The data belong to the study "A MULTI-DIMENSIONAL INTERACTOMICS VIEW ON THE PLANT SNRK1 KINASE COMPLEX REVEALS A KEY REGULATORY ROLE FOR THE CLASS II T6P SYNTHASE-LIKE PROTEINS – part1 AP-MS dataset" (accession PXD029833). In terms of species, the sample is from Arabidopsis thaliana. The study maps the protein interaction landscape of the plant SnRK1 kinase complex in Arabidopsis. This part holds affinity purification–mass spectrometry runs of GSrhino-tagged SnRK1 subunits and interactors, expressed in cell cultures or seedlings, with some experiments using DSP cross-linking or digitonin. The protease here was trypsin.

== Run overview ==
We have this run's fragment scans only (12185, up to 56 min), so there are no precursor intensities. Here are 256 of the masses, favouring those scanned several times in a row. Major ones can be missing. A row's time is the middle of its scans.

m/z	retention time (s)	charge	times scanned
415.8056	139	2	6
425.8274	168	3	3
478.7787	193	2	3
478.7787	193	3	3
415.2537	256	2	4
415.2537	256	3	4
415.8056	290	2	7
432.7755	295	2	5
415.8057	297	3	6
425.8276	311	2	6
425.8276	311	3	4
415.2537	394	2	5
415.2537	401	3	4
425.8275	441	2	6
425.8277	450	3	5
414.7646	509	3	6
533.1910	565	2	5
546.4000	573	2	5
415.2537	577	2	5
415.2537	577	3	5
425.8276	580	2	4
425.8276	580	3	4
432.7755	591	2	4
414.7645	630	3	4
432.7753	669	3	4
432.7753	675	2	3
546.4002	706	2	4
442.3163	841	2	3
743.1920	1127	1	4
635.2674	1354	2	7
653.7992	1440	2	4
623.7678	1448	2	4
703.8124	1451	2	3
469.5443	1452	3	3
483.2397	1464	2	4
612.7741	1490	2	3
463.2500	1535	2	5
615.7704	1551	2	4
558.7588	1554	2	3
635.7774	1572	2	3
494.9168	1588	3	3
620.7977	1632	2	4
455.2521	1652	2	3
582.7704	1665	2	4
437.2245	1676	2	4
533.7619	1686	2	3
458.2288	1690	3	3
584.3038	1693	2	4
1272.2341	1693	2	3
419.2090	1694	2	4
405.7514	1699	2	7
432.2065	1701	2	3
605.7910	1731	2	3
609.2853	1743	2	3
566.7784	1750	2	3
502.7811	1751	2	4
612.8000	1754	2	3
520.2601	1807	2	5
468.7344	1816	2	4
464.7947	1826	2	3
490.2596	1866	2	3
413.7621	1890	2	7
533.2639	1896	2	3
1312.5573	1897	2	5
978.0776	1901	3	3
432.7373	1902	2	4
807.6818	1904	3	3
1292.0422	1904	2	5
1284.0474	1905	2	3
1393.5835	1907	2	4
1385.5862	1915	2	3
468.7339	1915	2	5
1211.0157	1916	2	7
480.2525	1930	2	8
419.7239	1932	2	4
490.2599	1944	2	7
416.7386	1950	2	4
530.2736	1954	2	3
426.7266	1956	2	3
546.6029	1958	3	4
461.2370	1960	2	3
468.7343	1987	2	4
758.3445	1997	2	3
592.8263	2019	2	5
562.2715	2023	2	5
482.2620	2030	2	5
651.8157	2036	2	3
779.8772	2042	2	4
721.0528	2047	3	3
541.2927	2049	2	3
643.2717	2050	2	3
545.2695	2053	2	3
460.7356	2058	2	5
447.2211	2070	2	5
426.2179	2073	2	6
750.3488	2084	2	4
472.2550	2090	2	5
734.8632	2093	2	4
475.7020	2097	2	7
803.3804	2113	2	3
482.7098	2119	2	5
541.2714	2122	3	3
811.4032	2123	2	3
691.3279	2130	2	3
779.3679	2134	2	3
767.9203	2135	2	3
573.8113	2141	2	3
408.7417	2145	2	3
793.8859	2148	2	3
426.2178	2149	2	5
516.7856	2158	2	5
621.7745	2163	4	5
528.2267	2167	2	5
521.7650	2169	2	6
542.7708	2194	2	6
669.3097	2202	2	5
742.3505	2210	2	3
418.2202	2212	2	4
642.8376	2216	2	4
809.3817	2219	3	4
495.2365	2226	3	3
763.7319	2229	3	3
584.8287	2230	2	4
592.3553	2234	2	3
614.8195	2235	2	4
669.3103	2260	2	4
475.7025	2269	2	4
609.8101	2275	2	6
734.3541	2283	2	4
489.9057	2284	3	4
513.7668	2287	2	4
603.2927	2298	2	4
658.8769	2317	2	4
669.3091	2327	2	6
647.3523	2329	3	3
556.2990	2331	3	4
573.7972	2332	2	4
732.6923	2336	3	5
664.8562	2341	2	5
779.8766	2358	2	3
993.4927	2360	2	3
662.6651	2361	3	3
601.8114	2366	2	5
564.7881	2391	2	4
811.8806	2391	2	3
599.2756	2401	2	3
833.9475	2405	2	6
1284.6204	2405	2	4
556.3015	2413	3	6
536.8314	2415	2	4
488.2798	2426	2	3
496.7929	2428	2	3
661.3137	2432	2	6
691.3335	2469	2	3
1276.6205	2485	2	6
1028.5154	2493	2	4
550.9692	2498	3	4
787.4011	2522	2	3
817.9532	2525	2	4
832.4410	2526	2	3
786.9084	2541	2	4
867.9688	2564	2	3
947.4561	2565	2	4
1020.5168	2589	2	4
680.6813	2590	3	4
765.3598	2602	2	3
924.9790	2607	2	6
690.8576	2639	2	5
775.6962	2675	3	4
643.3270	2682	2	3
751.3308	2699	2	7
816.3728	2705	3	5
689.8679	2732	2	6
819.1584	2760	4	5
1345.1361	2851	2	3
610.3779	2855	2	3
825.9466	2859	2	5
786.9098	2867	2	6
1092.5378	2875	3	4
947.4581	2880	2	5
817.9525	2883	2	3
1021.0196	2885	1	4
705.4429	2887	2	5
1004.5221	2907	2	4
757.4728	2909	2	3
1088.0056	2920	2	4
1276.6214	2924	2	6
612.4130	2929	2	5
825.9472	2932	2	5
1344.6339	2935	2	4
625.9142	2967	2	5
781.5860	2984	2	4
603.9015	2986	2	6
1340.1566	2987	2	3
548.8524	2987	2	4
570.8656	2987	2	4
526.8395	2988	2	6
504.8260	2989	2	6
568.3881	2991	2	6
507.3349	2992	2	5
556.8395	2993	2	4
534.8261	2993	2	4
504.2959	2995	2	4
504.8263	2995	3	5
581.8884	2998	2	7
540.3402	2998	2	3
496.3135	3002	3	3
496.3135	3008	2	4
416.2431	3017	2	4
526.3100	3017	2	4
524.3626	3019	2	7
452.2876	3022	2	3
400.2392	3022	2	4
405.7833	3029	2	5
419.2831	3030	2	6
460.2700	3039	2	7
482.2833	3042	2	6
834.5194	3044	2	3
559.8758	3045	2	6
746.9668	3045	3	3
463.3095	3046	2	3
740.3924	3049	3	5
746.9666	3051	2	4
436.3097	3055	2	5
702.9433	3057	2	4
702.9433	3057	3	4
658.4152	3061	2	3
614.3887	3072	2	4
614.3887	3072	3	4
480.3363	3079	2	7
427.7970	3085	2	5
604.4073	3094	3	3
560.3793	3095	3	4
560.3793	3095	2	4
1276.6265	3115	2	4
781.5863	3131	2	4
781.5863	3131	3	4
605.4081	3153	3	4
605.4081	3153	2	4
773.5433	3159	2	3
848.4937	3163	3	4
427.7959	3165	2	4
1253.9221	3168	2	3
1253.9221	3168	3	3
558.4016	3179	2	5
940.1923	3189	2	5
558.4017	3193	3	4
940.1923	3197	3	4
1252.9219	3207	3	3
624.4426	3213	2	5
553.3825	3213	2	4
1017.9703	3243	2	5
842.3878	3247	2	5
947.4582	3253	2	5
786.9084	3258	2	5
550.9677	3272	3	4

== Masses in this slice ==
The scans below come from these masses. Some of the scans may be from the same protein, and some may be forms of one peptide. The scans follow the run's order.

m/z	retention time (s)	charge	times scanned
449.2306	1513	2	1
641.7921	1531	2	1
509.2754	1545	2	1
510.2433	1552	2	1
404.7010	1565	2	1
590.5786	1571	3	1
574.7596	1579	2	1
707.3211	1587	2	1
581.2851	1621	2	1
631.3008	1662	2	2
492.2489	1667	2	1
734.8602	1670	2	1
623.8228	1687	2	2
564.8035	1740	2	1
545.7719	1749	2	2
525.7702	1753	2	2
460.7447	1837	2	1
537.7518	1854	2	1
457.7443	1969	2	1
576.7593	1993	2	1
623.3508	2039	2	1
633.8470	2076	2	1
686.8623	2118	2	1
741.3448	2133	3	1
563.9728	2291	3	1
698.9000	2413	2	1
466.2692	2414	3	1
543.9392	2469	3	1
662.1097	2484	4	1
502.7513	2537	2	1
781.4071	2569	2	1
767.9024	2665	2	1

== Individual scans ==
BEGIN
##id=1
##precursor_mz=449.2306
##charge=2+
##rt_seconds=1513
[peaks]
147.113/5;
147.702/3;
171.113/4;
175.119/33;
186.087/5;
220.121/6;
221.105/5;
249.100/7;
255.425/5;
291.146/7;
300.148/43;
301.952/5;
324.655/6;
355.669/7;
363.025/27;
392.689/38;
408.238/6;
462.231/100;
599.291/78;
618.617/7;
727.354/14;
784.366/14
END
Proposed peptides:
1. LGQHSAER, probability 0.99
From: Splicing factor 3B subunit 4 (Q8LAF1)
Matched peaks: 175.119 -> y1, 462.231 -> y4, 599.291 -> y5, 300.148 -> y5 2+, 727.354 -> y6, 784.366 -> y7, 392.689 -> y7 2+, 171.113 -> b2, 291.146 -> y5-H2O 2+, 355.669 -> y6-NH3 2+, 186.087 -> internal-GQ

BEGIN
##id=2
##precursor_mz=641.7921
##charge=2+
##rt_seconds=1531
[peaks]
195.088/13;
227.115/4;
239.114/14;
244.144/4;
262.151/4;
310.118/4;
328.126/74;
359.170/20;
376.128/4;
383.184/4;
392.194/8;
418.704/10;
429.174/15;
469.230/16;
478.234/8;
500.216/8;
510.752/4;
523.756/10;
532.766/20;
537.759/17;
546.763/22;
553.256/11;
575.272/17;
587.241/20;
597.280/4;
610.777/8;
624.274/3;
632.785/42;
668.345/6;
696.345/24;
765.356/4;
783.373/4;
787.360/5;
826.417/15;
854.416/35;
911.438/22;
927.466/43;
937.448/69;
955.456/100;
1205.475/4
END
Proposed peptides:
1. SRDHTVSATHGD, probability 0.99
From: Eukaryotic initiation factor 4A-1 (EIF4A1, P41376) (or a close relative)
Matched peaks: 328.126 -> y3, 429.174 -> y4, 500.216 -> y5, 587.241 -> y6, 787.360 -> y8, 244.144 -> b2, 359.170 -> b3, 597.280 -> b5, 696.345 -> b6, 783.373 -> b7, 392.194 -> b7 2+, 854.416 -> b8, 955.456 -> b9, 478.234 -> b9 2+, 546.763 -> b10 2+, 575.272 -> b11 2+, 310.118 -> y3-H2O, 227.115 -> b2-NH3, 765.356 -> b7-H2O, 383.184 -> b7-H2O 2+, 418.704 -> b8-H2O 2+, 937.448 -> b9-H2O, 469.230 -> b9-H2O 2+, 537.759 -> b10-H2O 2+, 668.345 -> a6, 826.417 -> a8, 927.466 -> a9, 632.785 -> parent-H2O 2+, 195.088 -> internal-HG, 239.114 -> internal-HT

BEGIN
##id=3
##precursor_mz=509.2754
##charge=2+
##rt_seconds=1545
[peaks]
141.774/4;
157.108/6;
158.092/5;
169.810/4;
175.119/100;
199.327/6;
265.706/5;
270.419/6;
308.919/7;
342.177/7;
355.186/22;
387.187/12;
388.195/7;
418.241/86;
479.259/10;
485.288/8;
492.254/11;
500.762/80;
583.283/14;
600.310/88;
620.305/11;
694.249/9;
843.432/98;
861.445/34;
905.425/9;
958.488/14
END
Proposed peptides:
1. RGALSDKDR, probability 0.99
From: Eukaryotic translation initiation factor isoform 4G-2 (EIF(ISO)4G2, O82233)
Matched peaks: 175.119 -> y1, 418.241 -> y3, 620.305 -> y5, 861.445 -> y8, 485.288 -> b5, 600.310 -> b6, 843.432 -> b8, 157.108 -> y1-H2O, 158.092 -> y1-NH3, 583.283 -> b6-NH3, 500.762 -> parent-NH3 2+, 387.187 -> internal-ALSD

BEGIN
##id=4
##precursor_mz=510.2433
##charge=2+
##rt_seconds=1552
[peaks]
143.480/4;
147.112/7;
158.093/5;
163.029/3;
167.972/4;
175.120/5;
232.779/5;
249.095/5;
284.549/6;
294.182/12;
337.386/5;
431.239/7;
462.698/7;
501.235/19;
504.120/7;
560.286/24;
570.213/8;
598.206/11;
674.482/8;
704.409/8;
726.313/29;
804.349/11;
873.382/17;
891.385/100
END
Proposed peptides:
1. KSEDEHFK, probability 0.99
From: Twinkle homolog protein, chloroplastic/mitochondrial (At1g30680, B5X582) (or a close relative)
Matched peaks: 147.112 -> y1, 294.182 -> y2, 431.239 -> y3, 560.286 -> y4, 804.349 -> y6, 891.385 -> y7, 726.313 -> b6, 873.382 -> b7, 501.235 -> parent-H2O 2+

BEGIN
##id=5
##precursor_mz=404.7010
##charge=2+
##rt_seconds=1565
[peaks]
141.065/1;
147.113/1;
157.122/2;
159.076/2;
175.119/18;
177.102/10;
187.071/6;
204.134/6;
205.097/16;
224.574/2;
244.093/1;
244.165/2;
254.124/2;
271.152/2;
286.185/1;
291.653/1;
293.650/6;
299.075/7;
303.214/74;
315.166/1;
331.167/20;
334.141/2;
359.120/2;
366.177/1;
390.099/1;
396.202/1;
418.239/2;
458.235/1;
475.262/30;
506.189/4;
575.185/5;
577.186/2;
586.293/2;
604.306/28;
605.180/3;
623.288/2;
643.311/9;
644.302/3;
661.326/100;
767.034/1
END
Proposed peptides:
1. FGEGDKR, probability 0.99
From: Aha1 domain-containing protein (MEC18.18, Q9LHL7)
Matched peaks: 175.119 -> y1, 303.214 -> y2, 418.239 -> y3, 475.262 -> y4, 604.306 -> y5, 661.326 -> y6, 331.167 -> y6 2+, 205.097 -> b2, 334.141 -> b3, 506.189 -> b5, 286.185 -> y2-NH3, 458.235 -> y4-NH3, 586.293 -> y5-H2O, 293.650 -> y5-H2O 2+, 643.311 -> y6-H2O, 644.302 -> y6-NH3, 177.102 -> a2, 159.076 -> internal-GE-CO, 187.071 -> internal-GE, 244.093 -> internal-GEG, 359.120 -> internal-GEGD

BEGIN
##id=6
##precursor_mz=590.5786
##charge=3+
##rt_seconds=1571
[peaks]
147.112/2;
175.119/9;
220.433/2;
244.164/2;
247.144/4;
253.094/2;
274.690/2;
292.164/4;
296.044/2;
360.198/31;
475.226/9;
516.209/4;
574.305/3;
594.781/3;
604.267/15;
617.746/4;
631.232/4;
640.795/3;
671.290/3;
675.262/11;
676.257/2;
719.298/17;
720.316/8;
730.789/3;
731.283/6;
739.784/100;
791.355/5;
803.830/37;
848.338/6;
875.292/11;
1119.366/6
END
Proposed peptides:
1. YKEDRDDEDEDGQR, probability 0.99
From: hypothetical protein (AXX17_At3g51580, A0A178VIF3)
Matched peaks: 175.119 -> y1, 360.198 -> y3, 475.226 -> y4, 604.267 -> y5, 719.298 -> y6, 848.338 -> y7, 617.746 -> y10 2+, 675.262 -> y11 2+, 739.784 -> y12 2+, 803.830 -> y13 2+, 292.164 -> b2

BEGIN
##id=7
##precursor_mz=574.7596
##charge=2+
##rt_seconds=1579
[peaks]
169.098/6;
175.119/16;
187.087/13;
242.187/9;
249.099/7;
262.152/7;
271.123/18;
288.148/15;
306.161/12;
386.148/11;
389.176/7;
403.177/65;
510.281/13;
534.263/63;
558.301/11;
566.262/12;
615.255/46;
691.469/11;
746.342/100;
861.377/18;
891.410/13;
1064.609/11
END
Proposed peptides:
1. MRDPDTGNSR, probability 0.99
From: Splicing factor 3B subunit 4 (Q8LAF1)
Matched peaks: 175.119 -> y1, 262.152 -> y2, 534.263 -> y5, 746.342 -> y7, 861.377 -> y8, 288.148 -> b2, 403.177 -> b3, 615.255 -> b5, 271.123 -> b2-NH3, 386.148 -> b3-NH3

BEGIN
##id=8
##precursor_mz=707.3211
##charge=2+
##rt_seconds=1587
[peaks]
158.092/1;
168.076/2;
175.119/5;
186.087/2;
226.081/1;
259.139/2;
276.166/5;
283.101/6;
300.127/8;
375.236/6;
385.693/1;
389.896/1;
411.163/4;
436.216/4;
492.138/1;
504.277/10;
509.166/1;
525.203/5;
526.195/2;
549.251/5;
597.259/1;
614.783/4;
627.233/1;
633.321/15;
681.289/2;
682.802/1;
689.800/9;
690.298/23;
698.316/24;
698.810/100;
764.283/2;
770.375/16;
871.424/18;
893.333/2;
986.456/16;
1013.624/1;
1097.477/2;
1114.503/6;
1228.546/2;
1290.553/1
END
Proposed peptides:
1. QGNQDTHEEVTR, probability 0.99
From: Protein TONNEAU 1a (TON1A, Q9FQ25)
Matched peaks: 175.119 -> y1, 276.166 -> y2, 375.236 -> y3, 504.277 -> y4, 633.321 -> y5, 770.375 -> y6, 385.693 -> y6 2+, 871.424 -> y7, 436.216 -> y7 2+, 986.456 -> y8, 1114.503 -> y9, 1228.546 -> y10, 614.783 -> y10 2+, 186.087 -> b2, 300.127 -> b3, 259.139 -> y2-NH3, 1097.477 -> y9-NH3, 549.251 -> y9-NH3 2+, 168.076 -> b2-H2O, 283.101 -> b3-NH3, 411.163 -> b4-NH3, 525.203 -> b5-H2O, 526.195 -> b5-NH3, 627.233 -> b6-NH3, 764.283 -> b7-NH3, 893.333 -> b8-NH3, 158.092 -> a2, 698.316 -> parent-H2O 2+, 698.810 -> parent-NH3 2+

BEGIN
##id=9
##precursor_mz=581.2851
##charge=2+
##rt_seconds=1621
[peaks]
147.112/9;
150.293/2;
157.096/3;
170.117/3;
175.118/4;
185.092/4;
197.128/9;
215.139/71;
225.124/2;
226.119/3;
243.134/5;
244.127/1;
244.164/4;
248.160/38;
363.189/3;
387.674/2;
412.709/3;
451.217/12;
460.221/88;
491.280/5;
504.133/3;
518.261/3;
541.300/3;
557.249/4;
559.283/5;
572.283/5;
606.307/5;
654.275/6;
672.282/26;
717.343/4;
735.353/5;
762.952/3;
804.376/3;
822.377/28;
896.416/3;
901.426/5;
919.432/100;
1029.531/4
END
Proposed peptides:
1. EIPSEDKDTK, probability 0.99
From: Twinkle homolog protein, chloroplastic/mitochondrial (At1g30680, B5X582)
Matched peaks: 147.112 -> y1, 248.160 -> y2, 363.189 -> y3, 491.280 -> y4, 606.307 -> y5, 735.353 -> y6, 822.377 -> y7, 919.432 -> y8, 460.221 -> y8 2+, 243.134 -> b2, 717.343 -> y6-H2O, 804.376 -> y7-H2O, 901.426 -> y8-H2O, 451.217 -> y8-H2O 2+, 225.124 -> b2-H2O, 215.139 -> a2, 572.283 -> parent-H2O 2+, 157.096 -> internal-PS-CO, 185.092 -> internal-PS, 244.127 -> internal-DK, 672.282 -> internal-PSEDKD

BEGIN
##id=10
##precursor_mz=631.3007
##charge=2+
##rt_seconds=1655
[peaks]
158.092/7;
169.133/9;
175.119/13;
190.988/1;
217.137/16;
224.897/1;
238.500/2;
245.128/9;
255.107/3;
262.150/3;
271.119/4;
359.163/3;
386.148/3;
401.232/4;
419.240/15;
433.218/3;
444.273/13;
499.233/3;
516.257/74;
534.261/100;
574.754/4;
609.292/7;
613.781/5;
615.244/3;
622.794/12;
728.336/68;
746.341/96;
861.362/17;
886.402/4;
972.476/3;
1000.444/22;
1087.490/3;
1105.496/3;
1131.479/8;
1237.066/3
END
Relative to scan 7, the neutral mass is about 113.08 Da heavier. The peaks in common include scan 7's y1, y2, y5, y7 and y8. Moved by the same mass: scan 7's b2 to 401.232 (b3 here), b3 to 516.257 (b4 here), b5 to 728.336 (b6 here).
Proposed peptides:
1. IMRDPDTGNSR, probability 0.99
From: Splicing factor 3B subunit 4 (Q8LAF1)
Matched peaks: 175.119 -> y1, 262.150 -> y2, 433.218 -> y4, 534.261 -> y5, 746.341 -> y7, 861.362 -> y8, 574.754 -> y10 2+, 245.128 -> b2, 401.232 -> b3, 516.257 -> b4, 728.336 -> b6, 886.402 -> b8, 1000.444 -> b9, 1087.490 -> b10, 158.092 -> y1-NH3, 359.163 -> y3-NH3, 1131.479 -> y10-NH3, 499.233 -> b4-NH3, 217.137 -> a2, 622.794 -> parent-NH3 2+

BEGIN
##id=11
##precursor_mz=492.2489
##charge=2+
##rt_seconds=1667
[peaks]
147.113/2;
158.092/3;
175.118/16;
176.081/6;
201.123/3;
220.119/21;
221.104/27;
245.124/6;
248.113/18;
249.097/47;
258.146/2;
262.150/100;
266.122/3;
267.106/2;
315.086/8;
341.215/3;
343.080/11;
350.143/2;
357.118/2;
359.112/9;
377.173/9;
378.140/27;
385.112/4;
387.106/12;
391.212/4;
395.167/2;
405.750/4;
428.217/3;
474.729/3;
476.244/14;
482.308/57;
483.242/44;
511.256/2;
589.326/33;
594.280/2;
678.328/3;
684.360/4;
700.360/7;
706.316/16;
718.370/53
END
Proposed peptides:
1. QHELVDSR, probability 0.99
From: Kinesin-like protein KIN-5C (KIN5C, P82266)
Matched peaks: 175.118 -> y1, 262.150 -> y2, 377.173 -> y3, 476.244 -> y4, 589.326 -> y5, 718.370 -> y6, 428.217 -> y7 2+, 266.122 -> b2, 395.167 -> b3, 158.092 -> y1-NH3, 245.124 -> y2-NH3, 700.360 -> y6-H2O, 248.113 -> b2-H2O, 249.097 -> b2-NH3, 378.140 -> b3-NH3, 483.242 -> parent-H2O 2+, 267.106 -> internal-HE

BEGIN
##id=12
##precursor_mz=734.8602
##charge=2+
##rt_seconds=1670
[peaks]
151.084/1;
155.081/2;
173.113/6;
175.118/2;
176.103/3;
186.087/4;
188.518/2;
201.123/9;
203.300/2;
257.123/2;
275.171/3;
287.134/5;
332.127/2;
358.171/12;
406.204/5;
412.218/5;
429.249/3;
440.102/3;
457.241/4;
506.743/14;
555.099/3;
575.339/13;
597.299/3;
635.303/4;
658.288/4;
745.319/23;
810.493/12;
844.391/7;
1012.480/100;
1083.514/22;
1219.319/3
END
Proposed peptides:
1. VTGQAPAVSHDSSGR, probability 0.99
From: SHSP domain-containing protein (At2g03020, Q4PSW3)
Matched peaks: 175.118 -> y1, 406.204 -> y4, 658.288 -> y6, 745.319 -> y7, 844.391 -> y8, 1012.480 -> y10, 506.743 -> y10 2+, 1083.514 -> y11, 201.123 -> b2, 457.241 -> b5, 429.249 -> a5, 186.087 -> internal-GQ, 257.123 -> internal-GQA, 287.134 -> internal-TGQ, 358.171 -> internal-TGQA

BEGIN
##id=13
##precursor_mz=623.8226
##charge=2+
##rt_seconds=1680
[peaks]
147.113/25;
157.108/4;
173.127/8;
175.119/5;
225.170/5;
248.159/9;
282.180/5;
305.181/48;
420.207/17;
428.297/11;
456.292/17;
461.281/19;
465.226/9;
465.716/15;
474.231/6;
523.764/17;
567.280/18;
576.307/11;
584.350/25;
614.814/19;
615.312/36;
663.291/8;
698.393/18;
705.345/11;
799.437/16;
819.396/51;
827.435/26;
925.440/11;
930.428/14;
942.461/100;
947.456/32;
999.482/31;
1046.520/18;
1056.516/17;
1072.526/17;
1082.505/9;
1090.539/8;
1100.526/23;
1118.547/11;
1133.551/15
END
Proposed peptides:
1. RISVQNEDGTK, probability 0.99
From: rRNA 2'-O-methyltransferase fibrillarin 2 (FIB2, Q94AH9) (or a close relative)
Matched peaks: 147.113 -> y1, 248.159 -> y2, 305.181 -> y3, 420.207 -> y4, 663.291 -> y6, 1090.539 -> y10, 456.292 -> b4, 584.350 -> b5, 698.393 -> b6, 827.435 -> b7, 942.461 -> b8, 999.482 -> b9, 1100.526 -> b10, 1072.526 -> y10-H2O, 925.440 -> b8-NH3, 428.297 -> a4, 799.437 -> a7, 614.814 -> parent-H2O 2+, 615.312 -> parent-NH3 2+

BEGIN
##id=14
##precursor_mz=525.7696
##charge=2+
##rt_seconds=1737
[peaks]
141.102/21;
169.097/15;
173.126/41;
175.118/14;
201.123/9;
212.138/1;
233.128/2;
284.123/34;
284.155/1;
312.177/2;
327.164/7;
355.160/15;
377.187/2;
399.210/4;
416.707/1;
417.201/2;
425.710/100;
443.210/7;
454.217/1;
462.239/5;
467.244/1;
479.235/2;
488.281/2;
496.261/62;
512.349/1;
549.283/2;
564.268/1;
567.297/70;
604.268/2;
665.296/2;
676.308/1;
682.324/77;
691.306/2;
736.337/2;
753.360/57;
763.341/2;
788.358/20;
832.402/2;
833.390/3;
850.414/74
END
Proposed peptides:
1. SLPADAPSHR, probability 0.99
From: Pentatricopeptide repeat-containing protein At1g10270 (GRP23, Q9SY69)
Matched peaks: 175.118 -> y1, 312.177 -> y2, 399.210 -> y3, 496.261 -> y4, 567.297 -> y5, 284.155 -> y5 2+, 682.324 -> y6, 753.360 -> y7, 377.187 -> y7 2+, 850.414 -> y8, 425.710 -> y8 2+, 201.123 -> b2, 479.235 -> y4-NH3, 549.283 -> y5-H2O, 665.296 -> y6-NH3, 736.337 -> y7-NH3, 832.402 -> y8-H2O, 833.390 -> y8-NH3, 416.707 -> y8-H2O 2+, 417.201 -> y8-NH3 2+, 173.126 -> a2, 141.102 -> internal-PA-CO, 169.097 -> internal-PA, 284.123 -> internal-PAD, 355.160 -> internal-PADA

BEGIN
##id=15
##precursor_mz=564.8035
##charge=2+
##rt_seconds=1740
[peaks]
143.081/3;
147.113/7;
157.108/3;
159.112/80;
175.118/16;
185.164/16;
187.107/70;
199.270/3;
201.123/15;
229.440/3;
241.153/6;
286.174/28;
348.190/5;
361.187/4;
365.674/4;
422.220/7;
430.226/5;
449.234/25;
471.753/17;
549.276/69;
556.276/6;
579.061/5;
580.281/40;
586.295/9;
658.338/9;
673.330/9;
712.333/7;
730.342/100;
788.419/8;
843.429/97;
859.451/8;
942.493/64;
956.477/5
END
Proposed peptides:
1. SVVLGSHTGSGK, probability 0.99
From: DEAD-box ATP-dependent RNA helicase 39 (RH39, Q56X76)
Matched peaks: 147.113 -> y1, 348.190 -> y4, 449.234 -> y5, 586.295 -> y6, 673.330 -> y7, 730.342 -> y8, 365.674 -> y8 2+, 843.429 -> y9, 422.220 -> y9 2+, 942.493 -> y10, 471.753 -> y10 2+, 187.107 -> b2, 286.174 -> b3, 712.333 -> y8-H2O, 159.112 -> a2

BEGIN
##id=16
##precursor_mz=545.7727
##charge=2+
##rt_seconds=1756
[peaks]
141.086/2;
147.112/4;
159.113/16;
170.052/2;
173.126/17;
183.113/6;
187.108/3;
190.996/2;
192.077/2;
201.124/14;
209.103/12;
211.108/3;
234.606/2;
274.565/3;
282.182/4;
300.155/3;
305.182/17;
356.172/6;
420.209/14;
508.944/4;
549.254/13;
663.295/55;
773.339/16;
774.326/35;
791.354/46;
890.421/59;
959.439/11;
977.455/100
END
Against scan 13, this peptide measures about 156.10 Da lighter. The peaks in common include scan 13's y1, y3, y4 and y6.
Proposed peptides:
1. ISVQNEDGTK, probability 0.99
From: rRNA 2'-O-methyltransferase fibrillarin 2 (FIB2, Q94AH9) (or a close relative)
Matched peaks: 147.112 -> y1, 305.182 -> y3, 420.209 -> y4, 549.254 -> y5, 663.295 -> y6, 791.354 -> y7, 890.421 -> y8, 977.455 -> y9, 201.124 -> b2, 773.339 -> y7-H2O, 774.326 -> y7-NH3, 959.439 -> y9-H2O, 183.113 -> b2-H2O, 282.182 -> b3-H2O, 173.126 -> a2, 159.113 -> internal-SV-CO, 187.108 -> internal-SV

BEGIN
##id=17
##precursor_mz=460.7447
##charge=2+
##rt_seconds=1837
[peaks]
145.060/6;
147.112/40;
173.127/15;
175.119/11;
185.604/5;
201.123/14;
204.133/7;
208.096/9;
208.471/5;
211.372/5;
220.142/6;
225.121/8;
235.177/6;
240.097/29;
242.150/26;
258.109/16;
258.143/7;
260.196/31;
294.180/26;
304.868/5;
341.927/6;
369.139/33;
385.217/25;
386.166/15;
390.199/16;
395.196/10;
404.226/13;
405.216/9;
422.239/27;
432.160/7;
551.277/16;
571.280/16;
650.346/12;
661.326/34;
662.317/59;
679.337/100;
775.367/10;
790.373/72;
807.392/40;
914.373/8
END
Proposed peptides:
1. LQQEQFK, probability 0.99
From: rRNA 2'-O-methyltransferase fibrillarin 2 (FIB2, Q94AH9) (or a close relative)
Matched peaks: 147.112 -> y1, 294.180 -> y2, 422.239 -> y3, 551.277 -> y4, 679.337 -> y5, 807.392 -> y6, 242.150 -> b2, 404.226 -> y3-H2O, 405.216 -> y3-NH3, 661.326 -> y5-H2O, 662.317 -> y5-NH3, 790.373 -> y6-NH3, 395.196 -> y6-H2O 2+, 225.121 -> b2-NH3, 240.097 -> internal-QE-H2O, 258.109 -> internal-QE, 386.166 -> internal-QQE

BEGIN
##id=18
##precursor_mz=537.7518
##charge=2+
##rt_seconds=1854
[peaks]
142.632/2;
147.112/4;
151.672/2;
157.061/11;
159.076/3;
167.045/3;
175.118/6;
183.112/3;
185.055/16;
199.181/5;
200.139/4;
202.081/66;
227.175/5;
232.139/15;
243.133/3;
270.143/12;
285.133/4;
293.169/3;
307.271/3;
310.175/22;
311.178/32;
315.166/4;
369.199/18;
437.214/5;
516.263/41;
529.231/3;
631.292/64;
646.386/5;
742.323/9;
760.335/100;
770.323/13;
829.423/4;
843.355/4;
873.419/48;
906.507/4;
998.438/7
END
Proposed peptides:
1. SNIEDFHGR, probability 0.99
From: SAM domain-containing protein (At1g70180, A0A5S9WTF6)
Matched peaks: 175.118 -> y1, 232.139 -> y2, 369.199 -> y3, 516.263 -> y4, 631.292 -> y5, 760.335 -> y6, 873.419 -> y7, 437.214 -> y7 2+, 202.081 -> b2, 315.166 -> b3, 843.355 -> b7, 742.323 -> y6-H2O, 185.055 -> b2-NH3, 529.231 -> parent-NH3 2+, 243.133 -> internal-IE, 285.133 -> internal-FH

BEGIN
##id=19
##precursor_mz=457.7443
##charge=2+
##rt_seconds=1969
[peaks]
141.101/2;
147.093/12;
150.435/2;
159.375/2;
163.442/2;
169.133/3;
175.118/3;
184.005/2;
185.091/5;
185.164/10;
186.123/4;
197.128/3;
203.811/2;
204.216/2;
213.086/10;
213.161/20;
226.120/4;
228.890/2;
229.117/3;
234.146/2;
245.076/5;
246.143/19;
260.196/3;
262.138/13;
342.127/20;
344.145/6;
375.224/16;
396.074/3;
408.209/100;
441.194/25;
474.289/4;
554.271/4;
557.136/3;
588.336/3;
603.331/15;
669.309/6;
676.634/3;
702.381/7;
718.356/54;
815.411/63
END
Proposed peptides:
1. VPDEVIDK, probability 0.99
From: Sm-like protein LSM4 (LSM4, F4K4E3)
Matched peaks: 262.138 -> y2, 375.224 -> y3, 474.289 -> y4, 603.331 -> y5, 718.356 -> y6, 815.411 -> y7, 408.209 -> y7 2+, 197.128 -> b2, 441.194 -> b4, 169.133 -> a2, 185.091 -> internal-PD-CO, 213.086 -> internal-PD, 229.117 -> internal-EV, 245.076 -> internal-DE, 342.127 -> internal-PDE, 344.145 -> internal-DEV, 669.309 -> internal-PDEVID

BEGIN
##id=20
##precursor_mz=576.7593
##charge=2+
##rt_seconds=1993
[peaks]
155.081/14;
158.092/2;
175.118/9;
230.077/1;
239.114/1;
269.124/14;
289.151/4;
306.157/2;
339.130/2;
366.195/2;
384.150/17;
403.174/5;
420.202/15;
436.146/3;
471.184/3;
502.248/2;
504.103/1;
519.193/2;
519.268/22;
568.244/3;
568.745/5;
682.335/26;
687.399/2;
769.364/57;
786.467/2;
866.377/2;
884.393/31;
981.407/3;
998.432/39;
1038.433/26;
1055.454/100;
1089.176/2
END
Proposed peptides:
1. PGNDSYVNMR, probability 0.99
From: DEAD-box ATP-dependent RNA helicase 40 (RH40, Q9SQV1)
Matched peaks: 175.118 -> y1, 306.157 -> y2, 420.202 -> y3, 519.268 -> y4, 682.335 -> y5, 769.364 -> y6, 884.393 -> y7, 998.432 -> y8, 1055.454 -> y9, 155.081 -> b2, 269.124 -> b3, 384.150 -> b4, 471.184 -> b5, 158.092 -> y1-NH3, 403.174 -> y3-NH3, 502.248 -> y4-NH3, 866.377 -> y7-H2O, 981.407 -> y8-NH3, 1038.433 -> y9-NH3, 568.244 -> parent-NH3 2+, 230.077 -> internal-ND

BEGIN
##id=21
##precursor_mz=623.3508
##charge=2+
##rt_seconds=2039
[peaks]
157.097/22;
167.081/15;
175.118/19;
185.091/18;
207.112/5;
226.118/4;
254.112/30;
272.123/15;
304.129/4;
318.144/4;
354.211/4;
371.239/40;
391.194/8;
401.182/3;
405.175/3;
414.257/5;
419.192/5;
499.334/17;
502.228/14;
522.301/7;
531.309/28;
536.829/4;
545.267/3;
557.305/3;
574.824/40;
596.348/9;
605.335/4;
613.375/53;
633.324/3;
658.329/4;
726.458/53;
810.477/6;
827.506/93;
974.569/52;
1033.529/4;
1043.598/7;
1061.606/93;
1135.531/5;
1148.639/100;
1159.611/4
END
Proposed peptides:
1. PSSFTINKPVR, probability 0.99
From: THO complex subunit 4D (ALY4, Q6NQ72)
Matched peaks: 175.118 -> y1, 371.239 -> y3, 499.334 -> y4, 613.375 -> y5, 726.458 -> y6, 827.506 -> y7, 414.257 -> y7 2+, 974.569 -> y8, 1061.606 -> y9, 531.309 -> y9 2+, 1148.639 -> y10, 574.824 -> y10 2+, 185.091 -> b2, 272.123 -> b3, 419.192 -> b4, 633.324 -> b6, 354.211 -> y3-NH3, 596.348 -> y5-NH3, 810.477 -> y7-NH3, 1043.598 -> y9-H2O, 522.301 -> y9-H2O 2+, 167.081 -> b2-H2O, 254.112 -> b3-H2O, 401.182 -> b4-H2O, 502.228 -> b5-H2O, 157.097 -> a2, 391.194 -> a4

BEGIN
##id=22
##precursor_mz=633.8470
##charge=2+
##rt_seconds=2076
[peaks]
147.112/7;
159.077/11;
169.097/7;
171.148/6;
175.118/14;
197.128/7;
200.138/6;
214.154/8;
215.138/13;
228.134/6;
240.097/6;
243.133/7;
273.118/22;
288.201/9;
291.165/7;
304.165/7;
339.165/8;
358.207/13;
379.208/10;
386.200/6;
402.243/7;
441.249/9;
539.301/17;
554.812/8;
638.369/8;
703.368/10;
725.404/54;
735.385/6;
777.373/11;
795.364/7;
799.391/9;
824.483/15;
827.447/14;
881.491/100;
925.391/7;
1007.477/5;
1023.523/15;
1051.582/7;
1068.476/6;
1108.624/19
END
Proposed peptides:
1. SAGGIGVSVHNIR, probability 0.99
From: Ribonucleoside-diphosphate reductase large subunit (RNR1, Q9SJ20)
Matched peaks: 175.118 -> y1, 288.201 -> y2, 402.243 -> y3, 539.301 -> y4, 638.369 -> y5, 725.404 -> y6, 881.491 -> y8, 441.249 -> y8 2+, 1108.624 -> y11, 554.812 -> y11 2+, 159.077 -> b2, 273.118 -> b4, 386.200 -> b5, 358.207 -> a5, 200.138 -> internal-NI-CO, 228.134 -> internal-NI

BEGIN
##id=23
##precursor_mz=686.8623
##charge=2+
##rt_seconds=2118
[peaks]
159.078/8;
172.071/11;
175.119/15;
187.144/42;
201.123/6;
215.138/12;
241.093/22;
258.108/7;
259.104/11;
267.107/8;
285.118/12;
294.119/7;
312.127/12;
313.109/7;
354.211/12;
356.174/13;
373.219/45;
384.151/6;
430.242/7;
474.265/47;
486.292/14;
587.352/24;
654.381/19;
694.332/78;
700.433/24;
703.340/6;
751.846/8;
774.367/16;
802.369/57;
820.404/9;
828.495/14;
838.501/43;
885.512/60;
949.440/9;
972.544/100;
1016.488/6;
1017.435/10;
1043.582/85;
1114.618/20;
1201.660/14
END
Proposed peptides:
1. GNSAASGQLLTPTR, probability 0.99
From: Sucrose nonfermenting 4-like protein (SNF4, Q944A6)
Matched peaks: 175.119 -> y1, 373.219 -> y3, 474.265 -> y4, 587.352 -> y5, 700.433 -> y6, 828.495 -> y7, 885.512 -> y8, 972.544 -> y9, 1043.582 -> y10, 1114.618 -> y11, 1201.660 -> y12, 172.071 -> b2, 259.104 -> b3, 241.093 -> b3-H2O, 312.127 -> b4-H2O, 384.151 -> b5-NH3, 187.144 -> internal-LT-CO, 215.138 -> internal-LT

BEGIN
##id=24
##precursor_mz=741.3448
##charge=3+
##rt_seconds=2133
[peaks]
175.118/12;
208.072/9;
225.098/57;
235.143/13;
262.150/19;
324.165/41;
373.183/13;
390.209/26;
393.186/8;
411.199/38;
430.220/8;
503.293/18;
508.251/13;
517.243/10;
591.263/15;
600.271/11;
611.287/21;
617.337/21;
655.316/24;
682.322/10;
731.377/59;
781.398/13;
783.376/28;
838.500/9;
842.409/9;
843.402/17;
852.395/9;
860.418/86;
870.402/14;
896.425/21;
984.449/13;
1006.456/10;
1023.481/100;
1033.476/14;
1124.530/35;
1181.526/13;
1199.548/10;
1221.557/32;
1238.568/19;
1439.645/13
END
Proposed peptides:
1. SHVSPFQSNNTYENNLQSR, probability 0.99
From: DEAD-box ATP-dependent RNA helicase 40 (RH40, Q9SQV1)
Matched peaks: 175.118 -> y1, 262.150 -> y2, 390.209 -> y3, 503.293 -> y4, 617.337 -> y5, 731.377 -> y6, 860.418 -> y7, 1023.481 -> y8, 1124.530 -> y9, 1238.568 -> y10, 1439.645 -> y12, 225.098 -> b2, 324.165 -> b3, 411.199 -> b4, 508.251 -> b5, 655.316 -> b6, 783.376 -> b7, 870.402 -> b8, 984.449 -> b9, 1199.548 -> b11, 600.271 -> b11 2+, 373.183 -> y3-NH3, 842.409 -> y7-H2O, 1006.456 -> y8-NH3, 1221.557 -> y10-NH3, 393.186 -> b4-H2O, 852.395 -> b8-H2O, 1181.526 -> b11-H2O, 591.263 -> b11-H2O 2+

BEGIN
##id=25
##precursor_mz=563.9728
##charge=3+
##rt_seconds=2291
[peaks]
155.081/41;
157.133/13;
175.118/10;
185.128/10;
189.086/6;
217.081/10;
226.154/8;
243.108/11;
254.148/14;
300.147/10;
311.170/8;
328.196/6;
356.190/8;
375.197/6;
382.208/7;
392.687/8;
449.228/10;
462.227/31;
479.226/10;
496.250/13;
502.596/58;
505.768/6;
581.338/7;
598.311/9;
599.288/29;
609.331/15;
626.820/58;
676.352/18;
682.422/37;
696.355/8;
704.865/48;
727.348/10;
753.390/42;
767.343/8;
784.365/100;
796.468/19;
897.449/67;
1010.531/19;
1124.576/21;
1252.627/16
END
Compared with scan 1, this peptide measures about 792.45 Da heavier. Shared peaks include that scan's y1, y4, y5, y5 2+, y6, y7 and y7 2+.
Proposed peptides:
1. IAPGVGANLLGQHSAER, probability 0.99
From: Splicing factor 3B subunit 4 (Q8LAF1)
Matched peaks: 175.118 -> y1, 375.197 -> y3, 462.227 -> y4, 599.288 -> y5, 300.147 -> y5 2+, 727.348 -> y6, 784.365 -> y7, 392.687 -> y7 2+, 897.449 -> y8, 449.228 -> y8 2+, 1010.531 -> y9, 505.768 -> y9 2+, 1124.576 -> y10, 598.311 -> y11 2+, 1252.627 -> y12, 626.820 -> y12 2+, 676.352 -> y13 2+, 704.865 -> y14 2+, 753.390 -> y15 2+, 502.596 -> y15 3+, 185.128 -> b2, 767.343 -> y7-NH3, 696.355 -> y14-NH3 2+, 157.133 -> a2, 155.081 -> internal-PG, 243.108 -> internal-GAN, 254.148 -> internal-PGV, 311.170 -> internal-PGVG, 356.190 -> internal-GANL, 382.208 -> internal-PGVGA, 496.250 -> internal-PGVGAN

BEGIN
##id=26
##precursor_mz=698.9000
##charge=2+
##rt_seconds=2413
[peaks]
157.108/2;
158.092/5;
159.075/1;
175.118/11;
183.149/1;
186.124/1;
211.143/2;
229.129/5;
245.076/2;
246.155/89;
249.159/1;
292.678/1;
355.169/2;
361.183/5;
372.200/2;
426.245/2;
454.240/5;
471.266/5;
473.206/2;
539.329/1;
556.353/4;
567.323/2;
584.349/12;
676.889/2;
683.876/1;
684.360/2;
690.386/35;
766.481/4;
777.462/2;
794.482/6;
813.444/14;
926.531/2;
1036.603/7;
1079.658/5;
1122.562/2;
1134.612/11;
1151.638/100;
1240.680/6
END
Proposed peptides:
1. RTNVIPIIEDAR, probability 0.99
From: rRNA 2'-O-methyltransferase fibrillarin 2 (FIB2, Q94AH9) (or a close relative)
Matched peaks: 175.118 -> y1, 246.155 -> y2, 361.183 -> y3, 813.444 -> y7, 926.531 -> y8, 1240.680 -> y11, 372.200 -> b3, 471.266 -> b4, 584.349 -> b5, 794.482 -> b7, 1036.603 -> b9, 1151.638 -> b10, 157.108 -> y1-H2O, 158.092 -> y1-NH3, 229.129 -> y2-NH3, 355.169 -> b3-NH3, 454.240 -> b4-NH3, 567.323 -> b5-NH3, 777.462 -> b7-NH3, 1134.612 -> b10-NH3, 556.353 -> a5, 690.386 -> parent-NH3 2+, 183.149 -> internal-IP-CO, 211.143 -> internal-IP, 245.076 -> internal-ED

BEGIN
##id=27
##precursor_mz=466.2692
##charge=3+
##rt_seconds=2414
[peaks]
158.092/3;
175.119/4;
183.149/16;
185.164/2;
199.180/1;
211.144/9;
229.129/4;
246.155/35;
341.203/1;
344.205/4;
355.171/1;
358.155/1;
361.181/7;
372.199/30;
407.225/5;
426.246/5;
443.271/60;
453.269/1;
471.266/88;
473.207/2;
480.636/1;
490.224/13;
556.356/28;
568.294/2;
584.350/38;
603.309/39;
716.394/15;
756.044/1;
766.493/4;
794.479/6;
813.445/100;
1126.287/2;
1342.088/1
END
The same neutral mass as scan 26, in a different charge state and at about the same time. The peaks in common include that scan's b3, b4, b5, b7, y1, y2, y3 and y7.
Proposed peptides:
1. RTNVIPIIEDAR, probability 0.99
From: rRNA 2'-O-methyltransferase fibrillarin 2 (FIB2, Q94AH9) (or a close relative)
Matched peaks: 175.119 -> y1, 246.155 -> y2, 361.181 -> y3, 490.224 -> y4, 603.309 -> y5, 716.394 -> y6, 813.445 -> y7, 407.225 -> y7 2+, 372.199 -> b3, 471.266 -> b4, 584.350 -> b5, 341.203 -> b6 2+, 794.479 -> b7, 158.092 -> y1-NH3, 229.129 -> y2-NH3, 355.171 -> b3-NH3, 344.205 -> a3, 443.271 -> a4, 556.356 -> a5, 766.493 -> a7, 183.149 -> internal-IP-CO, 211.144 -> internal-IP, 453.269 -> internal-PIIE, 568.294 -> internal-PIIED

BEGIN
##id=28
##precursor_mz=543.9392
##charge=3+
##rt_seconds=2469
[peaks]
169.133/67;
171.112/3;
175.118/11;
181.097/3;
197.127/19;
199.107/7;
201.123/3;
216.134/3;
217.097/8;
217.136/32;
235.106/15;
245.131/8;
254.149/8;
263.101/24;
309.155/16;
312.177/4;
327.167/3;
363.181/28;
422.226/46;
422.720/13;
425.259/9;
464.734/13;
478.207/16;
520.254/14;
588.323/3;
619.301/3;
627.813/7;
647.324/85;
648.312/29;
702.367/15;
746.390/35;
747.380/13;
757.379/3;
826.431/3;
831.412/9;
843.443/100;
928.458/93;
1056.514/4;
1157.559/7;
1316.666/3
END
Proposed peptides:
1. FDLPTQPENYLHR, probability 0.99
From: Eukaryotic initiation factor 4A-1 (EIF4A1, P41376) (or a close relative)
Matched peaks: 175.118 -> y1, 312.177 -> y2, 425.259 -> y3, 588.323 -> y4, 702.367 -> y5, 831.412 -> y6, 464.734 -> y7 2+, 1056.514 -> y8, 1157.559 -> y9, 627.813 -> y10 2+, 263.101 -> b2, 520.254 -> y8-NH3 2+, 619.301 -> y10-NH3 2+, 235.106 -> a2, 309.155 -> internal-PTQ-H2O, 327.167 -> internal-PTQ

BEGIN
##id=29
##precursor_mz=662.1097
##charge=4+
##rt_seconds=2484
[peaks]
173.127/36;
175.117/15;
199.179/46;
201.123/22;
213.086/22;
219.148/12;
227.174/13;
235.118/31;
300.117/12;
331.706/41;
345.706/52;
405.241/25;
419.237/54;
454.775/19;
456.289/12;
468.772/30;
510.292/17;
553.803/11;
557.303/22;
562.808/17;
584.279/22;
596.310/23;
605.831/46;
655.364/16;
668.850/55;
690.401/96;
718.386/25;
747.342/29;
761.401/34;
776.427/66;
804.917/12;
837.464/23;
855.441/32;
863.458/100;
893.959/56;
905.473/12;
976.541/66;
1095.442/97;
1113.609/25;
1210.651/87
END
Proposed peptides:
1. SLVRPHFVTSPDVPHLSPVEIYR, probability 0.99
From: DEAD-box ATP-dependent RNA helicase 40 (RH40, Q9SQV1)
Matched peaks: 175.117 -> y1, 776.427 -> y6, 863.458 -> y7, 976.541 -> y8, 1113.609 -> y9, 557.303 -> y9 2+, 1210.651 -> y10, 605.831 -> y10 2+, 655.364 -> y11 2+, 761.401 -> y13 2+, 804.917 -> y14 2+, 855.441 -> y15 2+, 201.123 -> b2, 456.289 -> b4, 690.401 -> b6, 345.706 -> b6 2+, 837.464 -> b7, 419.237 -> b7 2+, 468.772 -> b8 2+, 562.808 -> b10 2+, 668.850 -> b12 2+, 718.386 -> b13 2+, 510.292 -> b9-H2O 2+, 553.803 -> b10-H2O 2+, 173.127 -> a2, 213.086 -> internal-PD, 235.118 -> internal-PH, 300.117 -> internal-SPD

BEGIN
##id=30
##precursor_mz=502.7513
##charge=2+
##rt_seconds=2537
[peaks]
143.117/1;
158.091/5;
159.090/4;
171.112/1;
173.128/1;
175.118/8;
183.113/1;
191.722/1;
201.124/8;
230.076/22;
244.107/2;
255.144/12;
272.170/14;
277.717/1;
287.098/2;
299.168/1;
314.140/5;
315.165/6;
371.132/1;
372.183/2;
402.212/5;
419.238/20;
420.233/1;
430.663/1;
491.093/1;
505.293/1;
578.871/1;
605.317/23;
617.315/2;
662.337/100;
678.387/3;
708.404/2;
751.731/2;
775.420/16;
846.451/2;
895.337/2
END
Proposed peptides:
1. GGDLGWFPR, probability 0.99
From: Peptidyl-prolyl cis-trans isomerase (At1g26550, A0A178WE75)
Matched peaks: 175.118 -> y1, 272.170 -> y2, 419.238 -> y3, 605.317 -> y4, 662.337 -> y5, 775.420 -> y6, 230.076 -> b3, 158.091 -> y1-NH3, 255.144 -> y2-NH3, 402.212 -> y3-NH3, 143.117 -> internal-LG-CO, 171.112 -> internal-LG, 244.107 -> internal-GW, 159.090 -> imm W

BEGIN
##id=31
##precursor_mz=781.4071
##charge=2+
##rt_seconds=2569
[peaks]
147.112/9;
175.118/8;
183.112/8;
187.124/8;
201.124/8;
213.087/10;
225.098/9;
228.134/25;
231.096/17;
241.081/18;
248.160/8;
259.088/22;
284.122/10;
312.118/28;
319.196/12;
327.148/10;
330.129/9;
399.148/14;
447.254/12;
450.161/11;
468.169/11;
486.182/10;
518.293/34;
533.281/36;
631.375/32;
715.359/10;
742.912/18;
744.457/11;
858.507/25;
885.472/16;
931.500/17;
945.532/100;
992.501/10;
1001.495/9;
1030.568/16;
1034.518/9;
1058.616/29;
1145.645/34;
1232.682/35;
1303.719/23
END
Proposed peptides:
1. EEASSISNIIAQATK, probability 0.99
From: AP-1 complex subunit sigma-1 (AAP19-1, Q8LEZ8)
Matched peaks: 147.112 -> y1, 248.160 -> y2, 319.196 -> y3, 447.254 -> y4, 518.293 -> y5, 631.375 -> y6, 744.457 -> y7, 858.507 -> y8, 945.532 -> y9, 1058.616 -> y10, 1145.645 -> y11, 1232.682 -> y12, 1303.719 -> y13, 259.088 -> b2, 330.129 -> b3, 241.081 -> b2-H2O, 312.118 -> b3-H2O, 399.148 -> b4-H2O, 486.182 -> b5-H2O, 231.096 -> a2, 183.112 -> internal-SI-H2O, 201.124 -> internal-SI, 228.134 -> internal-NI

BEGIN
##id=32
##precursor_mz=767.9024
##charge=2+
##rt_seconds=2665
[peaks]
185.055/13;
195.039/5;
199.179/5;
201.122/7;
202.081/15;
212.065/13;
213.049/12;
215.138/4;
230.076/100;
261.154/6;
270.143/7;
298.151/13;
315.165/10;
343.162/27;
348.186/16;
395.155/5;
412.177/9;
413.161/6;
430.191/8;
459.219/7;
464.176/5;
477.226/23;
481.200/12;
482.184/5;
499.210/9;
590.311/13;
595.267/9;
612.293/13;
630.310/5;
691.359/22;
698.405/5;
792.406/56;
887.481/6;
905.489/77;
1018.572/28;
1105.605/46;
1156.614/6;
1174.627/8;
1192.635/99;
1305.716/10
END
Proposed peptides:
1. DNISSIITTIESNK, probability 0.99
From: Eukaryotic translation initiation factor 3 subunit M (F14P3.15, Q8W4A0)
Matched peaks: 261.154 -> y2, 348.186 -> y3, 477.226 -> y4, 590.311 -> y5, 691.359 -> y6, 792.406 -> y7, 905.489 -> y8, 1018.572 -> y9, 1105.605 -> y10, 1192.635 -> y11, 1305.716 -> y12, 230.076 -> b2, 343.162 -> b3, 430.191 -> b4, 630.310 -> b6, 459.219 -> y4-H2O, 887.481 -> y8-H2O, 1174.627 -> y11-H2O, 212.065 -> b2-H2O, 213.049 -> b2-NH3, 412.177 -> b4-H2O, 413.161 -> b4-NH3, 499.210 -> b5-H2O, 612.293 -> b6-H2O, 202.081 -> a2, 315.165 -> a3, 201.122 -> internal-IS, 215.138 -> internal-IT

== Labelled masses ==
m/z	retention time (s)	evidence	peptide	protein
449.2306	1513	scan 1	LGQHSAER	Splicing factor 3B subunit 4 (Q8LAF1)
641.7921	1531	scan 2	SRDHTVSATHGD	EIF4A1 (or a close relative)
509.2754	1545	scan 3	RGALSDKDR	EIF(ISO)4G2
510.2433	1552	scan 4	KSEDEHFK	At1g30680 (or a close relative)
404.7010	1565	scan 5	FGEGDKR	MEC18.18
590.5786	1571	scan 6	YKEDRDDEDEDGQR	hypothetical protein (A0A178VIF3)
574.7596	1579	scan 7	MRDPDTGNSR	Splicing factor 3B subunit 4 (Q8LAF1)
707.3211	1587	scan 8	QGNQDTHEEVTR	TON1A
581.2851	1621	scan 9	EIPSEDKDTK	At1g30680
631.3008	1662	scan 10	IMRDPDTGNSR	Splicing factor 3B subunit 4 (Q8LAF1)
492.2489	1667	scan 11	QHELVDSR	KIN5C
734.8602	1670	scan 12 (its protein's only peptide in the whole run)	VTGQAPAVSHDSSGR	SHSP domain-containing protein (Q4PSW3) (rests on one peptide)
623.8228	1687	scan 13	RISVQNEDGTK	FIB2 (or a close relative)
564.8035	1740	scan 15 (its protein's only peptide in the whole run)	SVVLGSHTGSGK	RH39 (rests on one peptide)
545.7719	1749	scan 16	ISVQNEDGTK	FIB2 (or a close relative)
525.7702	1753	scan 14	SLPADAPSHR	GRP23
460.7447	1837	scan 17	LQQEQFK	FIB2 (or a close relative)
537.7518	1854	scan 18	SNIEDFHGR	SAM domain-containing protein (A0A5S9WTF6)
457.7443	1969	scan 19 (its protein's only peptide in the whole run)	VPDEVIDK	LSM4 (rests on one peptide)
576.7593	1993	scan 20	PGNDSYVNMR	RH40
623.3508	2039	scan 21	PSSFTINKPVR	ALY4
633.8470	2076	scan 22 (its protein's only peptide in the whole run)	SAGGIGVSVHNIR	RNR1 (rests on one peptide)
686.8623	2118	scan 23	GNSAASGQLLTPTR	SNF4
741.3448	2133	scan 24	SHVSPFQSNNTYENNLQSR	RH40
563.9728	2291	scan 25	IAPGVGANLLGQHSAER	Splicing factor 3B subunit 4 (Q8LAF1)
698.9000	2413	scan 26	RTNVIPIIEDAR	FIB2 (or a close relative)
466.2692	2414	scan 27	RTNVIPIIEDAR	FIB2 (or a close relative)
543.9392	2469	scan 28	FDLPTQPENYLHR	EIF4A1 (or a close relative)
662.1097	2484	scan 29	SLVRPHFVTSPDVPHLSPVEIYR	RH40
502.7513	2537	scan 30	GGDLGWFPR	Peptidyl-prolyl cis-trans isomerase (A0A178WE75)
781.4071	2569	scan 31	EEASSISNIIAQATK	AAP19-1
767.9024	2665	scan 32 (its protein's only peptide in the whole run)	DNISSIITTIESNK	F14P3.15 (rests on one peptide)

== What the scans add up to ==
- Scans 1, 7, 10 and 25: 4 peptides of Splicing factor 3B subunit 4 (Q8LAF1). These scans cover residues 5-21 and 144-154 of its 363 residues.
- Scans 2 and 28: 2 peptides of Eukaryotic initiation factor 4A-1 (EIF4A1, P41376). These scans cover residues 300-311 and 353-365 of its 412 residues. Each could also come from a close relative.
- Scans 4 and 9: 2 peptides of Twinkle homolog protein, chloroplastic/mitochondrial (At1g30680, B5X582). These scans cover residues 317-326 and 377-384 of its 709 residues. 1 of the peptides could also come from a close relative.
- Scans 13, 16, 17, 26 and 27: 4 peptides of rRNA 2'-O-methyltransferase fibrillarin 2 (FIB2, Q94AH9). These scans cover residues 116-126, 202-213 and 281-287 of its 320 residues. Each could also come from a close relative.
- Scans 20, 24 and 29: 3 peptides of DEAD-box ATP-dependent RNA helicase 40 (RH40, Q9SQV1). These scans cover residues 315-343 and 396-418 of its 1088 residues.